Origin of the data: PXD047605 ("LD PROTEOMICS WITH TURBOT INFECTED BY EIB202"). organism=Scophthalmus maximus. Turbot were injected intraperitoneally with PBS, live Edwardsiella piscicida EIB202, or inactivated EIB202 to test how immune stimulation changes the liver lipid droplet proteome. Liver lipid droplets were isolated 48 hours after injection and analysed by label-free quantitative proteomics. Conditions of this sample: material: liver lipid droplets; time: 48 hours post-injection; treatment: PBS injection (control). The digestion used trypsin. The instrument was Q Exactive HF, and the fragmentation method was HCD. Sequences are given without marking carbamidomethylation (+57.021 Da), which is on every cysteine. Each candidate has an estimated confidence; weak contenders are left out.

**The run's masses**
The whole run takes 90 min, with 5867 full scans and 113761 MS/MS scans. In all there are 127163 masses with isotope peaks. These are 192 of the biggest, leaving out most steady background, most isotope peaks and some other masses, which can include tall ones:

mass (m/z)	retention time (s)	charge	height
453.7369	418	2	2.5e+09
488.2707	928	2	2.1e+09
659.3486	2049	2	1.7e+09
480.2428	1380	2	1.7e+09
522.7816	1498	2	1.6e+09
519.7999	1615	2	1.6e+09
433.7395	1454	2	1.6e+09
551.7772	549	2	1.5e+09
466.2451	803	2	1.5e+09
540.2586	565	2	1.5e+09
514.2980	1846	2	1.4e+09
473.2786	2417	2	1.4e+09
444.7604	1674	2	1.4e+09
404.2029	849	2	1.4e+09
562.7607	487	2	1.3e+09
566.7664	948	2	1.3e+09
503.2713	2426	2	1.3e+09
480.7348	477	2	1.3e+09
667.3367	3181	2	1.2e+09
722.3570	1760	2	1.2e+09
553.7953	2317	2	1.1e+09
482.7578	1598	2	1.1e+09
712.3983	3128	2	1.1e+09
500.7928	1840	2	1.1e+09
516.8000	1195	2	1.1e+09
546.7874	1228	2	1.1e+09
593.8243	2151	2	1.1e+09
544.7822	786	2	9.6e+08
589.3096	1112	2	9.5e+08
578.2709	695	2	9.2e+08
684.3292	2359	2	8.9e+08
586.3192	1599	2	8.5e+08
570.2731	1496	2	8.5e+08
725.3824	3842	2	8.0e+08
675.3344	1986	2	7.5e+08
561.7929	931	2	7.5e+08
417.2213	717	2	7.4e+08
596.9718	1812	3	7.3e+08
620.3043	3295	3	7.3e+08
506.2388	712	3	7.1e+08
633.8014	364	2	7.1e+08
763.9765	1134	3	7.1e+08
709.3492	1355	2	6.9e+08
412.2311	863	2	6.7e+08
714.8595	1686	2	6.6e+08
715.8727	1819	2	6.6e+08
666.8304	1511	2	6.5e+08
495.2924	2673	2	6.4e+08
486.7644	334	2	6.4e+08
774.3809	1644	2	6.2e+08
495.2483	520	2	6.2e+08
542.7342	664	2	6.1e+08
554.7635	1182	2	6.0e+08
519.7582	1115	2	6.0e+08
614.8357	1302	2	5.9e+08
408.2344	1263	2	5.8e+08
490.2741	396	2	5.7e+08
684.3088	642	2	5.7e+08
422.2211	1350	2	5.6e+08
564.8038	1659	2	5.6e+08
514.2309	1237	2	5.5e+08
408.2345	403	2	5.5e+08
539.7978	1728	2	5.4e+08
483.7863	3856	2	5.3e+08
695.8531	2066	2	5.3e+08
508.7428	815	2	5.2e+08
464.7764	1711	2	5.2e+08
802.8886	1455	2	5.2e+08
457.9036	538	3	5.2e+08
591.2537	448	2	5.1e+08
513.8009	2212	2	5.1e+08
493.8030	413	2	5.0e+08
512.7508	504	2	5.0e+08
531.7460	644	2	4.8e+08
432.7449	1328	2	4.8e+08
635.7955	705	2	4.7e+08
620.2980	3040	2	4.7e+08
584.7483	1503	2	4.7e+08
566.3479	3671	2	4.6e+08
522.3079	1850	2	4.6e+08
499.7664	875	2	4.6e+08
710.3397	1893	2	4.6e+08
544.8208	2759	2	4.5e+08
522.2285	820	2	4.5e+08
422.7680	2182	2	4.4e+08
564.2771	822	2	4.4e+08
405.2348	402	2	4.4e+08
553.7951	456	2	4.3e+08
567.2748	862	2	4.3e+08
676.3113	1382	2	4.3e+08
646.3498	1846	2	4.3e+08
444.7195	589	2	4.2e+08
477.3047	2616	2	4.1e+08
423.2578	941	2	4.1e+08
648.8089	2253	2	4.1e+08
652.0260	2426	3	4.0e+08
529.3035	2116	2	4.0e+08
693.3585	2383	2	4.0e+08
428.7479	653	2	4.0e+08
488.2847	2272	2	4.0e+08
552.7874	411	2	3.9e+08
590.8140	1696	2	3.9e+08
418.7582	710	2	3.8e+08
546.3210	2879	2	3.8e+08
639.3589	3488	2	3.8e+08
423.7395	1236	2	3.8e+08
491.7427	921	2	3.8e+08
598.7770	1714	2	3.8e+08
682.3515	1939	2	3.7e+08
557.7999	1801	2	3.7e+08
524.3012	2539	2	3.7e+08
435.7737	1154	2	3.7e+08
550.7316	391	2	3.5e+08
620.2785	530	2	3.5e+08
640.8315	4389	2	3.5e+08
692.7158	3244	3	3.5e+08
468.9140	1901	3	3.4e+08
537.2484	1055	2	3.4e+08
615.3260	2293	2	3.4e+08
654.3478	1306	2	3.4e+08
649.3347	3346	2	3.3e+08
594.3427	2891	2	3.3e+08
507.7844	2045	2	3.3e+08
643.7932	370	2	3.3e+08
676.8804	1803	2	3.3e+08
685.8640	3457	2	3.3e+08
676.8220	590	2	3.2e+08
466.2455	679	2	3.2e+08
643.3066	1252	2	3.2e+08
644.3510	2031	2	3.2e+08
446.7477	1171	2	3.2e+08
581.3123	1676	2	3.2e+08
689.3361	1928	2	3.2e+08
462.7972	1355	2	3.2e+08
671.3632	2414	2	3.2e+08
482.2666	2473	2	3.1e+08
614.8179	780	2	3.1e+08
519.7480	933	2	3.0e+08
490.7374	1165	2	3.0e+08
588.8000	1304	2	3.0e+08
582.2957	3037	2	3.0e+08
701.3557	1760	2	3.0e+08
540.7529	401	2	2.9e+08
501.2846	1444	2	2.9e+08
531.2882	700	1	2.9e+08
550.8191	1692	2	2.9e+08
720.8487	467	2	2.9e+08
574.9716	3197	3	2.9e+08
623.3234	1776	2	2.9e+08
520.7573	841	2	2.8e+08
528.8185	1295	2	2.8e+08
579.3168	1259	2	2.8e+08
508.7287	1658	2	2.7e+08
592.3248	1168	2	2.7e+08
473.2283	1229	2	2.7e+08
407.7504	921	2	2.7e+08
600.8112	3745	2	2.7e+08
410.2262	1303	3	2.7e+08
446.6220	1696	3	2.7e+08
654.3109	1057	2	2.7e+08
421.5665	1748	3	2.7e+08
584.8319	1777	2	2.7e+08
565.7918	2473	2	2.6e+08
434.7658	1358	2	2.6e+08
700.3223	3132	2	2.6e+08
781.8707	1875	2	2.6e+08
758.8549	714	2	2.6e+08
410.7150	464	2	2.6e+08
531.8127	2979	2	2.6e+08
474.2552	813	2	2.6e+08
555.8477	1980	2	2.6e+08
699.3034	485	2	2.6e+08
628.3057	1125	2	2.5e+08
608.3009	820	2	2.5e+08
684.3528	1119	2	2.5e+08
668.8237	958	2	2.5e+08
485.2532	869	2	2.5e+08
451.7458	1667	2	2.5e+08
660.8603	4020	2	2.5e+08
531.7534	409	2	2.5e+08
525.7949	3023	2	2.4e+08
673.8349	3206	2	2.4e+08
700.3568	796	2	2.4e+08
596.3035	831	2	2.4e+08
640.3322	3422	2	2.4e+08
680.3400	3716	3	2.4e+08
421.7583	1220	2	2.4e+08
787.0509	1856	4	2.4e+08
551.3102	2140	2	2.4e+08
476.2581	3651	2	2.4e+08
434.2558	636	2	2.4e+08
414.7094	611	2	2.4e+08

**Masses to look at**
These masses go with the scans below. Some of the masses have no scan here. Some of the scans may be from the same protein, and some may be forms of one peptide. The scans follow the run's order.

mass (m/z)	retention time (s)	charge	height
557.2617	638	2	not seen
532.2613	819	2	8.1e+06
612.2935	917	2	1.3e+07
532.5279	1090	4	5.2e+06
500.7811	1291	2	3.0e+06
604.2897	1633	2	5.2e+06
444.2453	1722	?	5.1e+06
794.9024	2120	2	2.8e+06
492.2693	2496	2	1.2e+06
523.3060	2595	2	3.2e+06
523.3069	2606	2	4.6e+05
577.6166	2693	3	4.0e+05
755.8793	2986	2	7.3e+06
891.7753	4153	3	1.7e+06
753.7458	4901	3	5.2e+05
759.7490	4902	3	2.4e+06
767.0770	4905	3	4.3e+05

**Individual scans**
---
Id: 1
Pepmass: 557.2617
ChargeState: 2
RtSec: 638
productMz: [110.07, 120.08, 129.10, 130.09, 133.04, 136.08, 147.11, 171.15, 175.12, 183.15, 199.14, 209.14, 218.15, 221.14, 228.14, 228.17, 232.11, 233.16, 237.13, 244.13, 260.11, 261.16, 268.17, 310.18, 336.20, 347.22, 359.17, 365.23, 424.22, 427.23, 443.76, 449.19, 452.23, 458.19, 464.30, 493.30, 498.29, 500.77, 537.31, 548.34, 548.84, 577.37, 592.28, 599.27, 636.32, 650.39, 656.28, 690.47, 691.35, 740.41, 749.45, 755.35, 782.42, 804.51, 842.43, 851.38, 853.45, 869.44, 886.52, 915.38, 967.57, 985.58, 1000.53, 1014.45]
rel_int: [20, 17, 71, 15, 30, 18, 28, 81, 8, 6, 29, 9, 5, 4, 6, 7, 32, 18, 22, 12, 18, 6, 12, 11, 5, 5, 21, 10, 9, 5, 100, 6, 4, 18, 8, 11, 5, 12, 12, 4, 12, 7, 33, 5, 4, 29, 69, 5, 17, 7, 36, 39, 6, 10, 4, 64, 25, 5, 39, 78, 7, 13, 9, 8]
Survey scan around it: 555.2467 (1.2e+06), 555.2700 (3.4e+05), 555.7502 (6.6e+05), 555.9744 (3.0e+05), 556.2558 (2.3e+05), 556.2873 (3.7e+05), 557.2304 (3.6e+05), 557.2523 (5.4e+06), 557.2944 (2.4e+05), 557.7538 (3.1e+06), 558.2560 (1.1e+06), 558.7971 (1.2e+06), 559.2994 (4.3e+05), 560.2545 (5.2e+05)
Peptide candidates:
1) VVCVGM(ox)NYR (prob. 0.99)
Source protein: Fumarylacetoacetate hydrolase domain containing 2A (FAHD2A, A0A8D2ZXT0)
Identified fragments: a2 171.15; y7 915.38; y5 656.28; y7-CH4SO 851.38; y6 755.35; y5-CH4SO 592.28; imm C(cam) 133.04; b2 199.14; b3 359.17; imm Y 136.08; y7²⁺ 458.19; y6-CH4SO 691.35; y8 1014.45; y1 175.12; y4 599.27
Apparently also in the isolation window: KVHVILNYK [z=2] - y1 147.11; b2 228.17; y2 310.18; b3 365.23; y3 424.22; b4 464.30; y5 650.39; b6 690.47; y6 749.45; b7 804.51; y7 886.52; b8 967.57; y8 985.58

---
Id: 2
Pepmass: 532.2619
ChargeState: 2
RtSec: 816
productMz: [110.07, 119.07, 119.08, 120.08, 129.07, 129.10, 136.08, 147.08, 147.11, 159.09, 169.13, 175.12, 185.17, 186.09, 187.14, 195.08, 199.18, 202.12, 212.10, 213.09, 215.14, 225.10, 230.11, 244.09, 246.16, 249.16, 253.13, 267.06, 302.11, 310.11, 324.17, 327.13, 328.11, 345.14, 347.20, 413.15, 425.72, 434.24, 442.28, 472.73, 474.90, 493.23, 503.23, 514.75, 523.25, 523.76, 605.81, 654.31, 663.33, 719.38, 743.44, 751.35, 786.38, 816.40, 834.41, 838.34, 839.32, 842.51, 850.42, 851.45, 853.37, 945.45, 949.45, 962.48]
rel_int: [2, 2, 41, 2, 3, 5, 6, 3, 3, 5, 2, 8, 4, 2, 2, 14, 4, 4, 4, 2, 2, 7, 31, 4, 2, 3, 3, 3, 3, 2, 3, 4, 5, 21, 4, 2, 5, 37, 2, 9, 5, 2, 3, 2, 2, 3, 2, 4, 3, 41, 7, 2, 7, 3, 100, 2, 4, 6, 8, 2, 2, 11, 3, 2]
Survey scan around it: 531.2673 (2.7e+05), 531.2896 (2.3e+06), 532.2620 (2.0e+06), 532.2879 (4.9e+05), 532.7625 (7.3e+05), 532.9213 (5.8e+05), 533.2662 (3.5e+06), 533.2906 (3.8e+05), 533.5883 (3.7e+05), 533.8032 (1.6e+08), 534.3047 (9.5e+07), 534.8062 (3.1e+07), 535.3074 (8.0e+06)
Peptide candidates:
1) TQDWVSTAR (prob. 0.99)
Source protein: Endoplasmic reticulum membrane protein complex subunit 7 (F2P81_024333, A0A6A4RP76)
Identified fragments: y7 834.41; y6 719.38; y4 434.24; b2 230.11; b3 345.14; y8-NH3 945.45; y8-H2O²⁺ 472.73; y1 175.12; imm W 159.09; b3-NH3 328.11; y3 347.20; a2 202.12; internal QD 244.09; b2-H2O 212.10; b3-H2O 327.13; internal DW 302.11; y7-H2O 816.40; precursor-H2O²⁺+i 523.76; b2-NH3 213.09; y2 246.16; precursor-H2O²⁺ 523.25

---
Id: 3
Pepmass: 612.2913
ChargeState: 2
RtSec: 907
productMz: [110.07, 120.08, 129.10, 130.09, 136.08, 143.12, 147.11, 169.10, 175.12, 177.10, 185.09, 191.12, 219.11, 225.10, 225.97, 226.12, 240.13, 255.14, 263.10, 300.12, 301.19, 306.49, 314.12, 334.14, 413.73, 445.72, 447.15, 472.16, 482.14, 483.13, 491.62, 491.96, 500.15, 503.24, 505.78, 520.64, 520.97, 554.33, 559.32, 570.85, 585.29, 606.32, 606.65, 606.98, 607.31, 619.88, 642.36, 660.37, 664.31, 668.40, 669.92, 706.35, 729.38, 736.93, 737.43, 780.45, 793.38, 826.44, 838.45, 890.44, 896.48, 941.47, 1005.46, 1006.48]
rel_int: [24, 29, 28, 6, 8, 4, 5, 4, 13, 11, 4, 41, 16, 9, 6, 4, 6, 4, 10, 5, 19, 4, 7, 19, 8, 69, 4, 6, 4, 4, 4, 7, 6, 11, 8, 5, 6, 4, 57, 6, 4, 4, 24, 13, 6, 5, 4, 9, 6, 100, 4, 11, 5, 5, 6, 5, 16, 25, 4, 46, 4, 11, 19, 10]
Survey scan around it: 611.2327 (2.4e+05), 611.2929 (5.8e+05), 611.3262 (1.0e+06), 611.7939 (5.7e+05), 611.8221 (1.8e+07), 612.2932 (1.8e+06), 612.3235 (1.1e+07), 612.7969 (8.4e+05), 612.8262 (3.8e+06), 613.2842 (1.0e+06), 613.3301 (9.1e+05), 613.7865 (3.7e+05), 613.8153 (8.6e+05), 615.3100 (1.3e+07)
Peptide candidates:
1) AFDPSM(ox)PSTVR (prob. 0.99)
Source protein: Fumarylacetoacetate hydrolase domain containing 2A (FAHD2A, A0A8D2ZXT0)
Identified fragments: y8²⁺ 445.72; y5 559.32; y8 890.44; a2 191.12; imm F 120.08; y8-CH4SO 826.44; y9 1005.46; b3 334.14; b2 219.11; y7 793.38; y1 175.12; y9-CH4SO 941.47; y9²⁺ 503.24; y6 706.35; internal FD 263.10; y8-CH4SO²⁺ 413.73; internal DPSM(ox) 447.15; internal PS 185.09; y6-CH4SO 642.36

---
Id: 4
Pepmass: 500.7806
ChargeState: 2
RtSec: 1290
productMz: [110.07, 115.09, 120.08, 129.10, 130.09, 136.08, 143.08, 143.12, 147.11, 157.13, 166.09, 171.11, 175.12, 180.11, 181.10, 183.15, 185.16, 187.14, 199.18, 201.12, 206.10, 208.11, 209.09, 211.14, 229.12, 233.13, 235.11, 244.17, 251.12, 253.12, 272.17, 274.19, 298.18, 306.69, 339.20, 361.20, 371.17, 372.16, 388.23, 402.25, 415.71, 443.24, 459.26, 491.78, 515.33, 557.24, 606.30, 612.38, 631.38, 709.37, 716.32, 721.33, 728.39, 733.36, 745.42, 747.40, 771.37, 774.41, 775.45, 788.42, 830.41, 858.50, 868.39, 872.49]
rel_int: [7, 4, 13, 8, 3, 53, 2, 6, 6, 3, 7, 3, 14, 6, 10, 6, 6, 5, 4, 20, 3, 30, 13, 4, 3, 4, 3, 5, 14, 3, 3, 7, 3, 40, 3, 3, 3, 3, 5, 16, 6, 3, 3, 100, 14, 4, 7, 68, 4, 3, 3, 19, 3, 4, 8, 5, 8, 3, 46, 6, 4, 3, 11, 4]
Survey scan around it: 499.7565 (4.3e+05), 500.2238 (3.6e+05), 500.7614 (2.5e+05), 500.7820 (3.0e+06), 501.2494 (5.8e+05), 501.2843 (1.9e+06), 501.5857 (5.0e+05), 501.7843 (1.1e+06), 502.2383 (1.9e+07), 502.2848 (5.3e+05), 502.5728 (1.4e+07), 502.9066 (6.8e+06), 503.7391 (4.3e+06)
Peptide candidates:
1) QPYPLQVR (prob. 0.99)
Source protein: Endoplasmic reticulum membrane protein complex subunit 7 (F2P81_024333, A0A6A4RP76)
Identified fragments: precursor-H2O²⁺ 491.78; y5 612.38; imm Y 136.08; y6 775.45; y5²⁺ 306.69; b2-H2O 208.11; y3 402.25; y1 175.12; y4 515.33; b2-NH3 209.09; y2 274.19; internal PL-CO 183.15; y6²⁺ 388.23; internal PL 211.14; y7 872.49; internal PLQ 339.20; b3-H2O 371.17; b6-H2O 709.37; b3-NH3 372.16; y5-NH3²⁺ 298.18

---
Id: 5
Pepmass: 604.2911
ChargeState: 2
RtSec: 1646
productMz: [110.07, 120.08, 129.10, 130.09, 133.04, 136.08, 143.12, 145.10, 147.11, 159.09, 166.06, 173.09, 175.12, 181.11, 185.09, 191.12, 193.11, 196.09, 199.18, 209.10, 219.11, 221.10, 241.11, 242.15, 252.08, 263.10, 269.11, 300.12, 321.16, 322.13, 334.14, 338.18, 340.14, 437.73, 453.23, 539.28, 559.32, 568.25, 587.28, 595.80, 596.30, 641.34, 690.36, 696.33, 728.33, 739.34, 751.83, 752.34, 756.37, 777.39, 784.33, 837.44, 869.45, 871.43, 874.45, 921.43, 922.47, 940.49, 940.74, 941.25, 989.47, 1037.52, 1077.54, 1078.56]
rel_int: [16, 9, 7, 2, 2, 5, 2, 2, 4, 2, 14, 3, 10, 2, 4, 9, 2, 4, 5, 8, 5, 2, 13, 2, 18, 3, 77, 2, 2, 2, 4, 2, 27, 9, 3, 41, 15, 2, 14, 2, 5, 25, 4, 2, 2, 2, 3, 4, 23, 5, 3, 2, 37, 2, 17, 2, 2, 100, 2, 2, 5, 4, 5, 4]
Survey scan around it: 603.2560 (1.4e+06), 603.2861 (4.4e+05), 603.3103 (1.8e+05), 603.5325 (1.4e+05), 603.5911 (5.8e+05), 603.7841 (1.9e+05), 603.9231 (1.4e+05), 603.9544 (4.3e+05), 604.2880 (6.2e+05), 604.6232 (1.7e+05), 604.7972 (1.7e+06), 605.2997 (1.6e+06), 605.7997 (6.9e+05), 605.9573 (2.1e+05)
Against scan 3, the neutral mass is about 16.00 Da lighter. Recurring here: scan 3's b2, b3, y1 and y5. Moved by the same mass, divided by the ion's charge: that scan's y6 to 690.36, y7 to 777.39, y8 to 874.45, y8²⁺ to 437.73, y9 to 989.47.
Peptide candidates:
1) AFDPSMPSTVR (prob. 0.90)
Source protein: Fumarylacetoacetate hydrolase domain containing 2A (FAHD2A, A0A8D2ZXT0)
Identified fragments: y8 874.45; y5 559.32; y1 175.12; a2 191.12; imm F 120.08; y8²⁺ 437.73; y9 989.47; b2 219.11; y7 777.39; b3 334.14; y6 690.36

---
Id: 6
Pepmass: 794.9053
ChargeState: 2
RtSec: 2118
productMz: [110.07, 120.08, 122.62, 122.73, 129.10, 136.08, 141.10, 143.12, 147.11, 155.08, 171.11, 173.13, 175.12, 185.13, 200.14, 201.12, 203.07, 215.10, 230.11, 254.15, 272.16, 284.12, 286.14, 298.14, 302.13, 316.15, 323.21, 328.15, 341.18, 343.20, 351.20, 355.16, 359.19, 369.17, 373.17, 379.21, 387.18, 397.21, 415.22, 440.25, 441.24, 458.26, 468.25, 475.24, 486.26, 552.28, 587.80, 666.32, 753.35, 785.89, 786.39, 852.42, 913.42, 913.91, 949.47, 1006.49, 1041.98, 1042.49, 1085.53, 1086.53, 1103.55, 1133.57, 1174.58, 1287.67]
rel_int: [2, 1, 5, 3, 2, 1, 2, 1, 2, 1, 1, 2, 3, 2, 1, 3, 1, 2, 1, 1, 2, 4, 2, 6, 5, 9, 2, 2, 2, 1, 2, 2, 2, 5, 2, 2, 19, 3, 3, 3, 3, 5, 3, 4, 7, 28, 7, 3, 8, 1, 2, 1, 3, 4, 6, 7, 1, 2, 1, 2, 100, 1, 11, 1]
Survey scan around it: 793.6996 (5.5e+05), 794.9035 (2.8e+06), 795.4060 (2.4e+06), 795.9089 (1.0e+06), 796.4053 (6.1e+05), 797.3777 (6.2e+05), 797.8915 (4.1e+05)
Peptide candidates:
1) VN(deam)SLAPGPVSGTEGFR (prob. 0.98)
Source protein: Peroxisomal 2,4-dienoyl-CoA reductase [(3E)-enoyl-CoA-producing] (F2P81_022199, A0A2U9CNM0)
Identified fragments: y11 1103.55; y11²⁺ 552.28; y12 1174.58; internal N(deam)SL 316.15; y7 753.35; y10 1006.49; b5 486.26; y12²⁺ 587.80; y9 949.47; internal N(deam)SL-H2O 298.14; b3 302.13; a5 458.26; b3-H2O 284.12; y9²⁺ 475.24; internal SL 201.12; b5-H2O 468.25; b4-H2O 397.21; y6 666.32; b4 415.22; y1 175.12; internal PGPV 351.20; y3 379.21; b2 215.10; precursor-NH3²⁺ 786.39; internal SL-CO 173.13; internal GPVS 341.18; internal SLA 272.16; internal LA 185.13; internal PG 155.08; y13 1287.67; imm F 120.08; y8 852.42; y11-H2O 1085.53; internal GPV 254.15; internal N(deam)S 203.07

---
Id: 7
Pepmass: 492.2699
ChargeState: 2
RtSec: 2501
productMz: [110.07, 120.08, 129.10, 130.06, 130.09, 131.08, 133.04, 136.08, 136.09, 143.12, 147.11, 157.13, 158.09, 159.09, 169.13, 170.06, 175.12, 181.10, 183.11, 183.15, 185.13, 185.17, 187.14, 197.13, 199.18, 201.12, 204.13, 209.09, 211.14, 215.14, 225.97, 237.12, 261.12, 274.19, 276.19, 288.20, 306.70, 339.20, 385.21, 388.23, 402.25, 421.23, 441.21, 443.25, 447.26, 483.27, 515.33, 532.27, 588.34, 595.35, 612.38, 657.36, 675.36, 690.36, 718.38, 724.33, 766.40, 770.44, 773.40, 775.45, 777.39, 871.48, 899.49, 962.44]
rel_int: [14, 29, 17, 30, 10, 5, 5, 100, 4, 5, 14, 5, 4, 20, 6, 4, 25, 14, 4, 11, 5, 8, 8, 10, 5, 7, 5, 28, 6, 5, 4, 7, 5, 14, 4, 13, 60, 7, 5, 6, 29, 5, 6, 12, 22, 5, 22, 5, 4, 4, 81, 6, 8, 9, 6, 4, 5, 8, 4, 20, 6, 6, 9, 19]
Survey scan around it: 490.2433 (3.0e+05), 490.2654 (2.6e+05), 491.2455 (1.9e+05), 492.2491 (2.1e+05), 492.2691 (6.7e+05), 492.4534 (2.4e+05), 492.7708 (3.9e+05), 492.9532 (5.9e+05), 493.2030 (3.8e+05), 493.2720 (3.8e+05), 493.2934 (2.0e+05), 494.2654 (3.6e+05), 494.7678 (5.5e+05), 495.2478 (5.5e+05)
Against scan 4, the neutral mass is about 17.02 Da lighter. Recurring here: that scan's y1, y2, y3, y4, y5, y5²⁺, y6 and y6²⁺.
Peptide candidates:
1) (pyro)-QPYPLQVR (prob. 0.99)
Source protein: Endoplasmic reticulum membrane protein complex subunit 7 (F2P81_024333, A0A6A4RP76)
Identified fragments: imm Y 136.08; y5 612.38; y5²⁺ 306.70; y3 402.25; b2 209.09; y1 175.12; y4 515.33; y6 775.45; y2 274.19; a2 181.10; internal PL-CO 183.15; internal PLQ 339.20; y6²⁺ 388.23; internal PL 211.14; precursor-H2O²⁺ 483.27; internal PY 261.12; y1-NH3 158.09

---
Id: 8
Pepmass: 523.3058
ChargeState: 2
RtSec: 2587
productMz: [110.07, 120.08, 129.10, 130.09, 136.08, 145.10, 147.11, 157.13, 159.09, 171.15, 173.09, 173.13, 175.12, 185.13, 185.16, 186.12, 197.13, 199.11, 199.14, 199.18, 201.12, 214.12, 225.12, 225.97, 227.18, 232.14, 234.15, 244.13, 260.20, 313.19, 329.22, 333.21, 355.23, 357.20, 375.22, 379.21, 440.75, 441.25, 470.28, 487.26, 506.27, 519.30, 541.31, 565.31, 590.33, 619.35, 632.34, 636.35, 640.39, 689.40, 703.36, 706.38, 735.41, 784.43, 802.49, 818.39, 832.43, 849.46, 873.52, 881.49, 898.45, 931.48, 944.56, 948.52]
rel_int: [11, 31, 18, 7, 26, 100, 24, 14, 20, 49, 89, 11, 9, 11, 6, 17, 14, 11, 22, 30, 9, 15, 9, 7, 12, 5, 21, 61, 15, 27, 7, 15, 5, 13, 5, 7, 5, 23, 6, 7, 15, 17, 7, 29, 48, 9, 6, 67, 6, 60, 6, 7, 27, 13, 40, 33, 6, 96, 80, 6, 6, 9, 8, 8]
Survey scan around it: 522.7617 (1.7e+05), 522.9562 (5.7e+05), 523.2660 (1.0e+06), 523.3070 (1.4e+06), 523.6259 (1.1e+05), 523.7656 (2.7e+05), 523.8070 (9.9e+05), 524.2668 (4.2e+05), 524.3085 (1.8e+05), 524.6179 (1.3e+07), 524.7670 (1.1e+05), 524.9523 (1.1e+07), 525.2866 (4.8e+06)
Peptide candidates:
1) TAALVAWVSK (prob. 0.99)
Source protein: Fumarylacetoacetate hydrolase domain containing 2A (FAHD2A, A0A8D2ZXT0)
Identified fragments: a2 145.10; b2 173.09; y8 873.52; b3 244.13; y6 689.40; y5 590.33; y7 802.49; y1 147.11; y2 234.15; imm W 159.09; y1-H2O 129.10; y3 333.21; internal AL-CO 157.13; internal AL 185.13; y9 944.56; y1-NH3 130.09; internal LVAW 470.28; b9-H2O 881.49; internal AALV 355.23
Apparently also in the isolation window: VVNVASVFGR [z=2] - y1 175.12; b2 199.14; y2 232.14; b3 313.19; y3 379.21; y5 565.31; y6 636.35; y7 735.41; y8 849.46; y9 948.52

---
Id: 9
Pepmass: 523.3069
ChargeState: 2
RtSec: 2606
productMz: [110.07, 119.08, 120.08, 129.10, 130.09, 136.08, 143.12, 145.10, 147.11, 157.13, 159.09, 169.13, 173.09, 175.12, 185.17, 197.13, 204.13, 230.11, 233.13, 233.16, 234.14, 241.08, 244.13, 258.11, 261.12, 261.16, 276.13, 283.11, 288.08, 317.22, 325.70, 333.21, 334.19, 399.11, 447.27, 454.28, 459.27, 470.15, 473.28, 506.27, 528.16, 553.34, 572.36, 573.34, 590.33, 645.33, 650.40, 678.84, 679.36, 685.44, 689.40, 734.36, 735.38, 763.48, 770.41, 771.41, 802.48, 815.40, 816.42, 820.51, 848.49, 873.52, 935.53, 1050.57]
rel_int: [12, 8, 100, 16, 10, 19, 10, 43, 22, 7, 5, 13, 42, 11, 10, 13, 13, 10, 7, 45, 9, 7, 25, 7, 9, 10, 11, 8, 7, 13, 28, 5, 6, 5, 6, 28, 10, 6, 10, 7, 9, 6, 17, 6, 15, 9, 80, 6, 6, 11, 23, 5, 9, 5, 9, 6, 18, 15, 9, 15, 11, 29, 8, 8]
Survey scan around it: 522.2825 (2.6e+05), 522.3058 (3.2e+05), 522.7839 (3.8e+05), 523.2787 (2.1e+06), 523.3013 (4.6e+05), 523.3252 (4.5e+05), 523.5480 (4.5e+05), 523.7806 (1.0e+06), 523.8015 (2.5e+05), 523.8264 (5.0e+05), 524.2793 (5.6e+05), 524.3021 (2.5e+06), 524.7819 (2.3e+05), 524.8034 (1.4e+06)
The same precursor as scan 8 and at about the same time. Recurring here: scan 8's b3, y1, y2, y3, y5, y6, y7 and y8.
Peptide candidates:
1) TAALVAWVSK (prob. 0.99)
Source protein: Fumarylacetoacetate hydrolase domain containing 2A (FAHD2A, A0A8D2ZXT0)
Identified fragments: a2 145.10; b2 173.09; y8 873.52; b3 244.13; y6 689.40; y1 147.11; y7 802.48; y1-H2O 129.10; y5 590.33; y1-NH3 130.09; y2 234.14; imm W 159.09; y3 333.21

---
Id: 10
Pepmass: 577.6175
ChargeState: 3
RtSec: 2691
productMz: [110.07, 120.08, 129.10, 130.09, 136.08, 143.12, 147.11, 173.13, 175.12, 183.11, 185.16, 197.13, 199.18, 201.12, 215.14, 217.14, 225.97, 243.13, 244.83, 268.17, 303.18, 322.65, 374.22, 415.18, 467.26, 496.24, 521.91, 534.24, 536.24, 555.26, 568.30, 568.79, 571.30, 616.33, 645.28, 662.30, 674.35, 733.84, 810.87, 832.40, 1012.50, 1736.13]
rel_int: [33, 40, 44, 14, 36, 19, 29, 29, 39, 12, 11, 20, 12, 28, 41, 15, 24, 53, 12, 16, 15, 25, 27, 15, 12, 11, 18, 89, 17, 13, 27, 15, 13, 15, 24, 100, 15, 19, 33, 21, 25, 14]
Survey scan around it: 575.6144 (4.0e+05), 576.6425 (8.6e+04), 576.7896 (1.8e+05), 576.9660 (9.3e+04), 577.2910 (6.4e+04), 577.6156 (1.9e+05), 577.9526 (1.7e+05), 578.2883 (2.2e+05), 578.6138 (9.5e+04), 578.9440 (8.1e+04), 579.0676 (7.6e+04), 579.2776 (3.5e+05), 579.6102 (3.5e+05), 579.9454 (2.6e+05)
Peptide candidates:
1) ELLELGDEGLQCAQR (prob. 0.99)
Source protein: Fumarylacetoacetate hydrolase domain containing 2A (FAHD2A, A0A8D2ZXT0)
Identified fragments: y5 662.30; y4 534.24; b2 243.13; a2 215.14; y1 175.12; y3 374.22; y5-NH3 645.28; y7 832.40; y2 303.18; internal ELGD 415.18

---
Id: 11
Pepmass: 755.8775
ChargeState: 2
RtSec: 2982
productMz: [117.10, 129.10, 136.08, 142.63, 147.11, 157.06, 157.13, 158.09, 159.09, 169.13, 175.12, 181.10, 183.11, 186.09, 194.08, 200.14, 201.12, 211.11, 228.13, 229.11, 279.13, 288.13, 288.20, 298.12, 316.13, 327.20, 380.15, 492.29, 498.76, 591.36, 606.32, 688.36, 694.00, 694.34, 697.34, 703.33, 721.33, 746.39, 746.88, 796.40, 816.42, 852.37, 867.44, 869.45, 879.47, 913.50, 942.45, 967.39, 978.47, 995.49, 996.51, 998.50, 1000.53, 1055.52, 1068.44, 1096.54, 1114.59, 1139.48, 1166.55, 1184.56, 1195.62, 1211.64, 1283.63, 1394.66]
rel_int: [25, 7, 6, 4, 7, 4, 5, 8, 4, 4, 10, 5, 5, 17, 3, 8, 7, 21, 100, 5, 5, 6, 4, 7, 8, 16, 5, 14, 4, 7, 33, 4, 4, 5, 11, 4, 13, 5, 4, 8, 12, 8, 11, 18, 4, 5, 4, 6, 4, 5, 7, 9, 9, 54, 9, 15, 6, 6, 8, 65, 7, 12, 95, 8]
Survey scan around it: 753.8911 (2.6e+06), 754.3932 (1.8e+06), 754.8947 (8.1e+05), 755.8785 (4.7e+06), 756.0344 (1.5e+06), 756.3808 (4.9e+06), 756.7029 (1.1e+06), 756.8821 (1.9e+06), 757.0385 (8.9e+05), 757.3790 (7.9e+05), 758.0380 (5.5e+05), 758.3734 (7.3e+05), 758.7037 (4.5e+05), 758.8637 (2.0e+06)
Peptide candidates:
1) VQVEGEDYVGFLR (prob. 0.99)
Source protein: Endoplasmic reticulum membrane protein complex subunit 7 (F2P81_024333, A0A6A4RP76)
Identified fragments: b2 228.13; y11 1283.63; y10 1184.56; y9 1055.52; b2-NH3 211.11; y7 869.45; b3 327.20; y4 492.29; y12-H2O²⁺ 697.34; y1 175.12; y8 998.50; a2 200.14; y10-H2O 1166.55; y1-NH3 158.09; y12-NH3 1394.66; y5 591.36; imm Y 136.08; precursor-H2O²⁺ 746.88; y2 288.20
Apparently also in the isolation window: IPSAVGYQPTLATDMGTMQER [z=3] - y6 721.33; b8 816.42; y7 852.37; y8 967.39; y9 1068.44; y10 1139.48

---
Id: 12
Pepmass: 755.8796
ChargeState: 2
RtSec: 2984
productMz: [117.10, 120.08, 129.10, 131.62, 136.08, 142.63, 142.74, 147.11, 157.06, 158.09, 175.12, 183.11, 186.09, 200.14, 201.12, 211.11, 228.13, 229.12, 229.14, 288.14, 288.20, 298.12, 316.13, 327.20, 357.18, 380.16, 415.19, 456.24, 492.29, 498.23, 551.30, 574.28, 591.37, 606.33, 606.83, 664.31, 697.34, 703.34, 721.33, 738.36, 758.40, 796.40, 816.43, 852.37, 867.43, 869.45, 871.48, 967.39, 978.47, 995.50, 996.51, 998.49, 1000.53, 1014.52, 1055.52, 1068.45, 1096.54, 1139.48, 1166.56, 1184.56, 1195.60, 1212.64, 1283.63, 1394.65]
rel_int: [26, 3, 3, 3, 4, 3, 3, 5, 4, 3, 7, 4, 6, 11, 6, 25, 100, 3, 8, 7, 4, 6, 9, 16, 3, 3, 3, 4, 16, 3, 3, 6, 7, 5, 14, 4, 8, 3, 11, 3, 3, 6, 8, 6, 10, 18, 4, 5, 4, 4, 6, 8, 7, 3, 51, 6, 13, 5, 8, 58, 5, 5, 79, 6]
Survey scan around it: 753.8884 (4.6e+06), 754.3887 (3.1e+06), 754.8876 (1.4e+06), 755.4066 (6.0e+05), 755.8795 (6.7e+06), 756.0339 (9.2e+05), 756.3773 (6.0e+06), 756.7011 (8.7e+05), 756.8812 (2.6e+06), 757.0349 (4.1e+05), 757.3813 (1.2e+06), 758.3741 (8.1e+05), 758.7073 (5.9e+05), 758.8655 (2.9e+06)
Same precursor as scan 11 and at about the same time. Shared peaks include that scan's y2, y4, y5, y7, y8, y9, y10 and y11.
Peptide candidates:
1) VQVEGEDYVGFLR (prob. 0.99)
Source protein: Endoplasmic reticulum membrane protein complex subunit 7 (F2P81_024333, A0A6A4RP76)
Identified fragments: b2 228.13; y11 1283.63; y10 1184.56; y9 1055.52; b2-NH3 211.11; y7 869.45; b3 327.20; y4 492.29; a2 200.14; y12-H2O²⁺ 697.34; y8 998.49; y10-H2O 1166.56; y5 591.37; y1 175.12; y12-NH3 1394.65; b4 456.24; imm Y 136.08; y2 288.20; y1-NH3 158.09; imm F 120.08; internal QVE 357.18
Apparently also in the isolation window: IPSAVGYQPTLATDMGTMQER [z=3] - y5 664.31; y6 721.33; b8 816.43; y7 852.37; y8 967.39; b10 1014.52; y9 1068.45; y10 1139.48

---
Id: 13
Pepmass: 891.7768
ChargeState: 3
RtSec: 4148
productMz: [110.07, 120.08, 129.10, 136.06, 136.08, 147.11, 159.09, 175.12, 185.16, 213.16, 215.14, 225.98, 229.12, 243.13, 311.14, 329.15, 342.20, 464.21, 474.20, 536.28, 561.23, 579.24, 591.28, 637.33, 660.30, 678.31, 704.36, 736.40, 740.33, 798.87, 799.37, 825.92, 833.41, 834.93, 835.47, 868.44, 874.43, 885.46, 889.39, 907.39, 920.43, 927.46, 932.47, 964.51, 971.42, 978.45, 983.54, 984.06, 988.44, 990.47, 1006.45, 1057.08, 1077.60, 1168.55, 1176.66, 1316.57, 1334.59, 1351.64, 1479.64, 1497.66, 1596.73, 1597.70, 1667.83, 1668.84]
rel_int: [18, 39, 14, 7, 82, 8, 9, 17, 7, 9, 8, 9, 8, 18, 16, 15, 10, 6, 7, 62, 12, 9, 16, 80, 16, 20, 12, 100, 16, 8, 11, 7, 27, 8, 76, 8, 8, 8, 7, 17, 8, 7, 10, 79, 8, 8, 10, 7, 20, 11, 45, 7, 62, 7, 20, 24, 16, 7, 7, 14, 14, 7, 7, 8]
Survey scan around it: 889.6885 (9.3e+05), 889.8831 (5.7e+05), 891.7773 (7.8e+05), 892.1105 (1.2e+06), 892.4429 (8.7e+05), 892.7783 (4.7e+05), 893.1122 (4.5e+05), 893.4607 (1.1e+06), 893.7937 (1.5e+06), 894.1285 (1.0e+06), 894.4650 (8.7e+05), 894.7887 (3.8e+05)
Peptide candidates:
1) TDGSFAVNDVPSGSYVIEVVTPTYR (prob. 0.99)
Source protein: Endoplasmic reticulum membrane protein complex subunit 7 (F2P81_024333, A0A6A4RP76)
Identified fragments: y6 736.40; imm Y 136.08; y5 637.33; y8 964.51; y7 835.47; y4 536.28; y9 1077.60; b10 1006.45; imm F 120.08; b14-H2O 1316.57; b10-H2O 988.44; b7 678.31; y10 1176.66; internal IE 243.13; y1 175.12; b9 907.39; internal PSGSYV 591.28; b7-H2O 660.30; b14 1334.59; internal VND 329.15; b15 1497.66; b16 1596.73; b6-H2O 561.23; y17-H2O²⁺ 932.47; internal VIE 342.20; b6 579.24; internal VI 213.16; internal IE-CO 215.14; internal EV 229.12; a10 978.45; internal VI-CO 185.16; y15-NH3²⁺ 825.92; b15-H2O 1479.64

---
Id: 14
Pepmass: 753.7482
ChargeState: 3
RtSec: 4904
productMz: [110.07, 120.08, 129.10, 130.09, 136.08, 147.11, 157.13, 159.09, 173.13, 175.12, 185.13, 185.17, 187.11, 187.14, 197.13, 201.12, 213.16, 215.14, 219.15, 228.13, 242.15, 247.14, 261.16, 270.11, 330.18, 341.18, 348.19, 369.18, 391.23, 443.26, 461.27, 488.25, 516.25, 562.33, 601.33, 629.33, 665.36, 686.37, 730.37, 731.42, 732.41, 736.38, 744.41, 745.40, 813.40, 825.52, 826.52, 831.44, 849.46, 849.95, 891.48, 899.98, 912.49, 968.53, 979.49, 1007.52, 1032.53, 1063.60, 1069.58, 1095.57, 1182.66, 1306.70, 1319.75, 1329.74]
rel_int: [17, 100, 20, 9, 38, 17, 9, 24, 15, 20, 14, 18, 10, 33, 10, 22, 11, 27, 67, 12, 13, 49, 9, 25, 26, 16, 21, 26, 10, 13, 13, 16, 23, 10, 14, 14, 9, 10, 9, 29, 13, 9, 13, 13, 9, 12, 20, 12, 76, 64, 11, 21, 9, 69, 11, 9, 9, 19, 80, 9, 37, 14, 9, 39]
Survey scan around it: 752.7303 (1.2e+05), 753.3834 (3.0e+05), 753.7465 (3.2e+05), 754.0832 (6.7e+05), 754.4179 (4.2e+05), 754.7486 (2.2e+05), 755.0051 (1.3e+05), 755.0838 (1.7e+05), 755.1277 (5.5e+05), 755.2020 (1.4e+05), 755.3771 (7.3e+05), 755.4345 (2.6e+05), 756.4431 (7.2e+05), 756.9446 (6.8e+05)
Peptide candidates:
1) FVTLTPGDVFLTGT(-h2o)PPGVGVFR (prob. 0.35)
Source protein: Fumarylacetoacetate hydrolase domain containing 2A (FAHD2A, A0A8D2ZXT0), if the peptide is right
Identified fragments: imm F 120.08; y11 1069.58; y17²⁺ 849.46; y10 968.53; a2 219.15; b2 247.14; y13 1329.74; y12 1182.66; internal TL-CO 187.14; y7 731.42; internal TL 215.14; internal PGDV 369.18; b3-H2O 330.18; internal PGD 270.11; internal PGDVF 516.25; internal VT 201.12; y18²⁺ 899.98; b3 348.19; y1 175.12; internal VT-CO 173.13; internal PGDVFL 629.33; b4 461.27; b4-H2O 443.26; y18-NH3²⁺ 891.48; internal TL-H2O 197.13; b5 562.33; b9-H2O 912.49; internal FL 261.16; b8-H2O 813.40; y13²⁺ 665.36

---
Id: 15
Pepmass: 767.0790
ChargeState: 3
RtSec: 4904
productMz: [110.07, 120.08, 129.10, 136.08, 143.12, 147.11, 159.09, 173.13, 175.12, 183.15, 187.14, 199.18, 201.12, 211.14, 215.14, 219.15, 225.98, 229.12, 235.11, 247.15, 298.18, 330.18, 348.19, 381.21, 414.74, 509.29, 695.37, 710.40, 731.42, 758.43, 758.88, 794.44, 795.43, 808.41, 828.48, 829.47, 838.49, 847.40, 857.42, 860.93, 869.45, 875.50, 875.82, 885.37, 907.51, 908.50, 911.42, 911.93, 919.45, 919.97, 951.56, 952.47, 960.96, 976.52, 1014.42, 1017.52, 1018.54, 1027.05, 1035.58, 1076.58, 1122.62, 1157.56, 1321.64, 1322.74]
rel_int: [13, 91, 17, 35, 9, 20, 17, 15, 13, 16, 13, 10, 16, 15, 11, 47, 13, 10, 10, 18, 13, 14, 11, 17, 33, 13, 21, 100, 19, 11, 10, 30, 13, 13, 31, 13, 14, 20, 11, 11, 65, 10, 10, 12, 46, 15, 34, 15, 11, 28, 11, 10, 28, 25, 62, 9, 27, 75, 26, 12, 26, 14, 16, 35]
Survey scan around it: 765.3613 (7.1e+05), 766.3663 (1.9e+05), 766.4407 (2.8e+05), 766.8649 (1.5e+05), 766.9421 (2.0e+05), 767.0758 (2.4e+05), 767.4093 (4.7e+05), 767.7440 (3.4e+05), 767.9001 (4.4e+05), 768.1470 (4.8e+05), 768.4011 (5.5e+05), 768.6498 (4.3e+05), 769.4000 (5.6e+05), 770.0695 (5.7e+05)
Peptide candidates:
1) FVTLTPGDVFLTGTPPGVGVFR and a sodium ion in place of a proton (+21.982 Da), position not fixed by the fragments (prob. 0.40)
Source protein: Fumarylacetoacetate hydrolase domain containing 2A (FAHD2A, A0A8D2ZXT0), if the peptide is right
Identified fragments: imm F 120.08; y20²⁺ 1027.05; y17²⁺ 869.45; a2 219.15; y8²⁺ 414.74; y8 828.48; y18²⁺ 919.97; y20-NH3²⁺ 1018.54; y19²⁺ 976.52; y7 731.42; b2 247.15; b3-H2O 330.18; y1 175.12; y21²⁺ 1076.58; y17-NH3²⁺ 860.93; b3 348.19; b9 952.47

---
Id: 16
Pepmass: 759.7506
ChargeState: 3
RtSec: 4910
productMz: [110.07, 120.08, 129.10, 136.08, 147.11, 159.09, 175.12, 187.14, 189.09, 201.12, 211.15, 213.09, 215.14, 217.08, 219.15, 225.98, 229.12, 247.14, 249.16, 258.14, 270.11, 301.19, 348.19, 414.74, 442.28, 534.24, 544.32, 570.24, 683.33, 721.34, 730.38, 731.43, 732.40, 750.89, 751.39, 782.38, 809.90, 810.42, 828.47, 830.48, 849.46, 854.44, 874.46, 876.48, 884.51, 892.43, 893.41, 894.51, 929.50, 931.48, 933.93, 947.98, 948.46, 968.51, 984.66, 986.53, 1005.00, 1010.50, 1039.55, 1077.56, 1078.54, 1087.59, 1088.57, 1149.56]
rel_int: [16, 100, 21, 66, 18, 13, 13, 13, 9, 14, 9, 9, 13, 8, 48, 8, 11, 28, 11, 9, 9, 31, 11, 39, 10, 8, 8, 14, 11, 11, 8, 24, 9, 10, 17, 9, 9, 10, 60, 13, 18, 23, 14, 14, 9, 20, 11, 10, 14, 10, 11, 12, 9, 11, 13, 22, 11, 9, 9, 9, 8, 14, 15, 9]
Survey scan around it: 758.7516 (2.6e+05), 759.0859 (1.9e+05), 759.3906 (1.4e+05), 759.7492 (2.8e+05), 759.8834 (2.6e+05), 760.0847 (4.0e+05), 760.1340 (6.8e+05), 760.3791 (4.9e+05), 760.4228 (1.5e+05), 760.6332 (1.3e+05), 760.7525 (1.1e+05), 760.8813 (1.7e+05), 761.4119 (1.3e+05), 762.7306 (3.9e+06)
Peptide candidates:
1) FVTLTPGDVFLTGTPPGVGVFR (prob. 0.90)
Source protein: Fumarylacetoacetate hydrolase domain containing 2A (FAHD2A, A0A8D2ZXT0)
Identified fragments: imm F 120.08; y8 828.47; a2 219.15; y8²⁺ 414.74; b2 247.14; y7 731.43; y17-H2O²⁺ 849.46; y11 1087.59; y1 175.12; b3 348.19; b10 1077.56; internal PGD 270.11; b5-H2O 544.32

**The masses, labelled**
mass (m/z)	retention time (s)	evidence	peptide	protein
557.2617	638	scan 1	VVCVGM(ox)NYR	FAHD2A
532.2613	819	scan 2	TQDWVSTAR	Endoplasmic reticulum membrane protein complex subunit 7 (A0A6A4RP76)
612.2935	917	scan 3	AFDPSM(ox)PSTVR	FAHD2A
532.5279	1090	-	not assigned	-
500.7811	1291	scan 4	QPYPLQVR	Endoplasmic reticulum membrane protein complex subunit 7 (A0A6A4RP76)
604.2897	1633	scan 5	AFDPSMPSTVR	FAHD2A
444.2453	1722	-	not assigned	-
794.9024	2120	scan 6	VN(deam)SLAPGPVSGTEGFR	Peroxisomal 2,4-dienoyl-CoA reductase [(3E)-enoyl-CoA-producing] (A0A2U9CNM0)
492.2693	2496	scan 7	(pyro)-QPYPLQVR	Endoplasmic reticulum membrane protein complex subunit 7 (A0A6A4RP76)
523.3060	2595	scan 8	TAALVAWVSK	FAHD2A
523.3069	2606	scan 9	TAALVAWVSK	FAHD2A
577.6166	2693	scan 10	ELLELGDEGLQCAQR	FAHD2A
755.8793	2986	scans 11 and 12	VQVEGEDYVGFLR	Endoplasmic reticulum membrane protein complex subunit 7 (A0A6A4RP76)
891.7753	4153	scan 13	TDGSFAVNDVPSGSYVIEVVTPTYR	Endoplasmic reticulum membrane protein complex subunit 7 (A0A6A4RP76)
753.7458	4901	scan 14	FVTLTPGDVFLTGT(-h2o)PPGVGVFR (only a guess)	FAHD2A, if the peptide is right
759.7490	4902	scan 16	FVTLTPGDVFLTGTPPGVGVFR	FAHD2A
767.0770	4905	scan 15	FVTLTPGDVFLTGTPPGVGVFR, carrying a sodium ion in place of a proton (+21.982 Da) at an undetermined site (only a guess)	FAHD2A, if the peptide is right

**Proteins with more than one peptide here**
- Scans 1, 3, 5, 8, 9, 10 and 16: 5 peptides of Fumarylacetoacetate hydrolase domain containing 2A (FAHD2A, A0A8D2ZXT0). These scans cover residues 65-90, 116-124 and 244-275 of its 302 residues. Scans 14 and 15 may belong here too.
- Scans 2, 4, 7, 11, 12 and 13: 4 peptides of Endoplasmic reticulum membrane protein complex subunit 7 (F2P81_024333, A0A6A4RP76). These scans cover residues 53-99 and 129-136 of its 264 residues.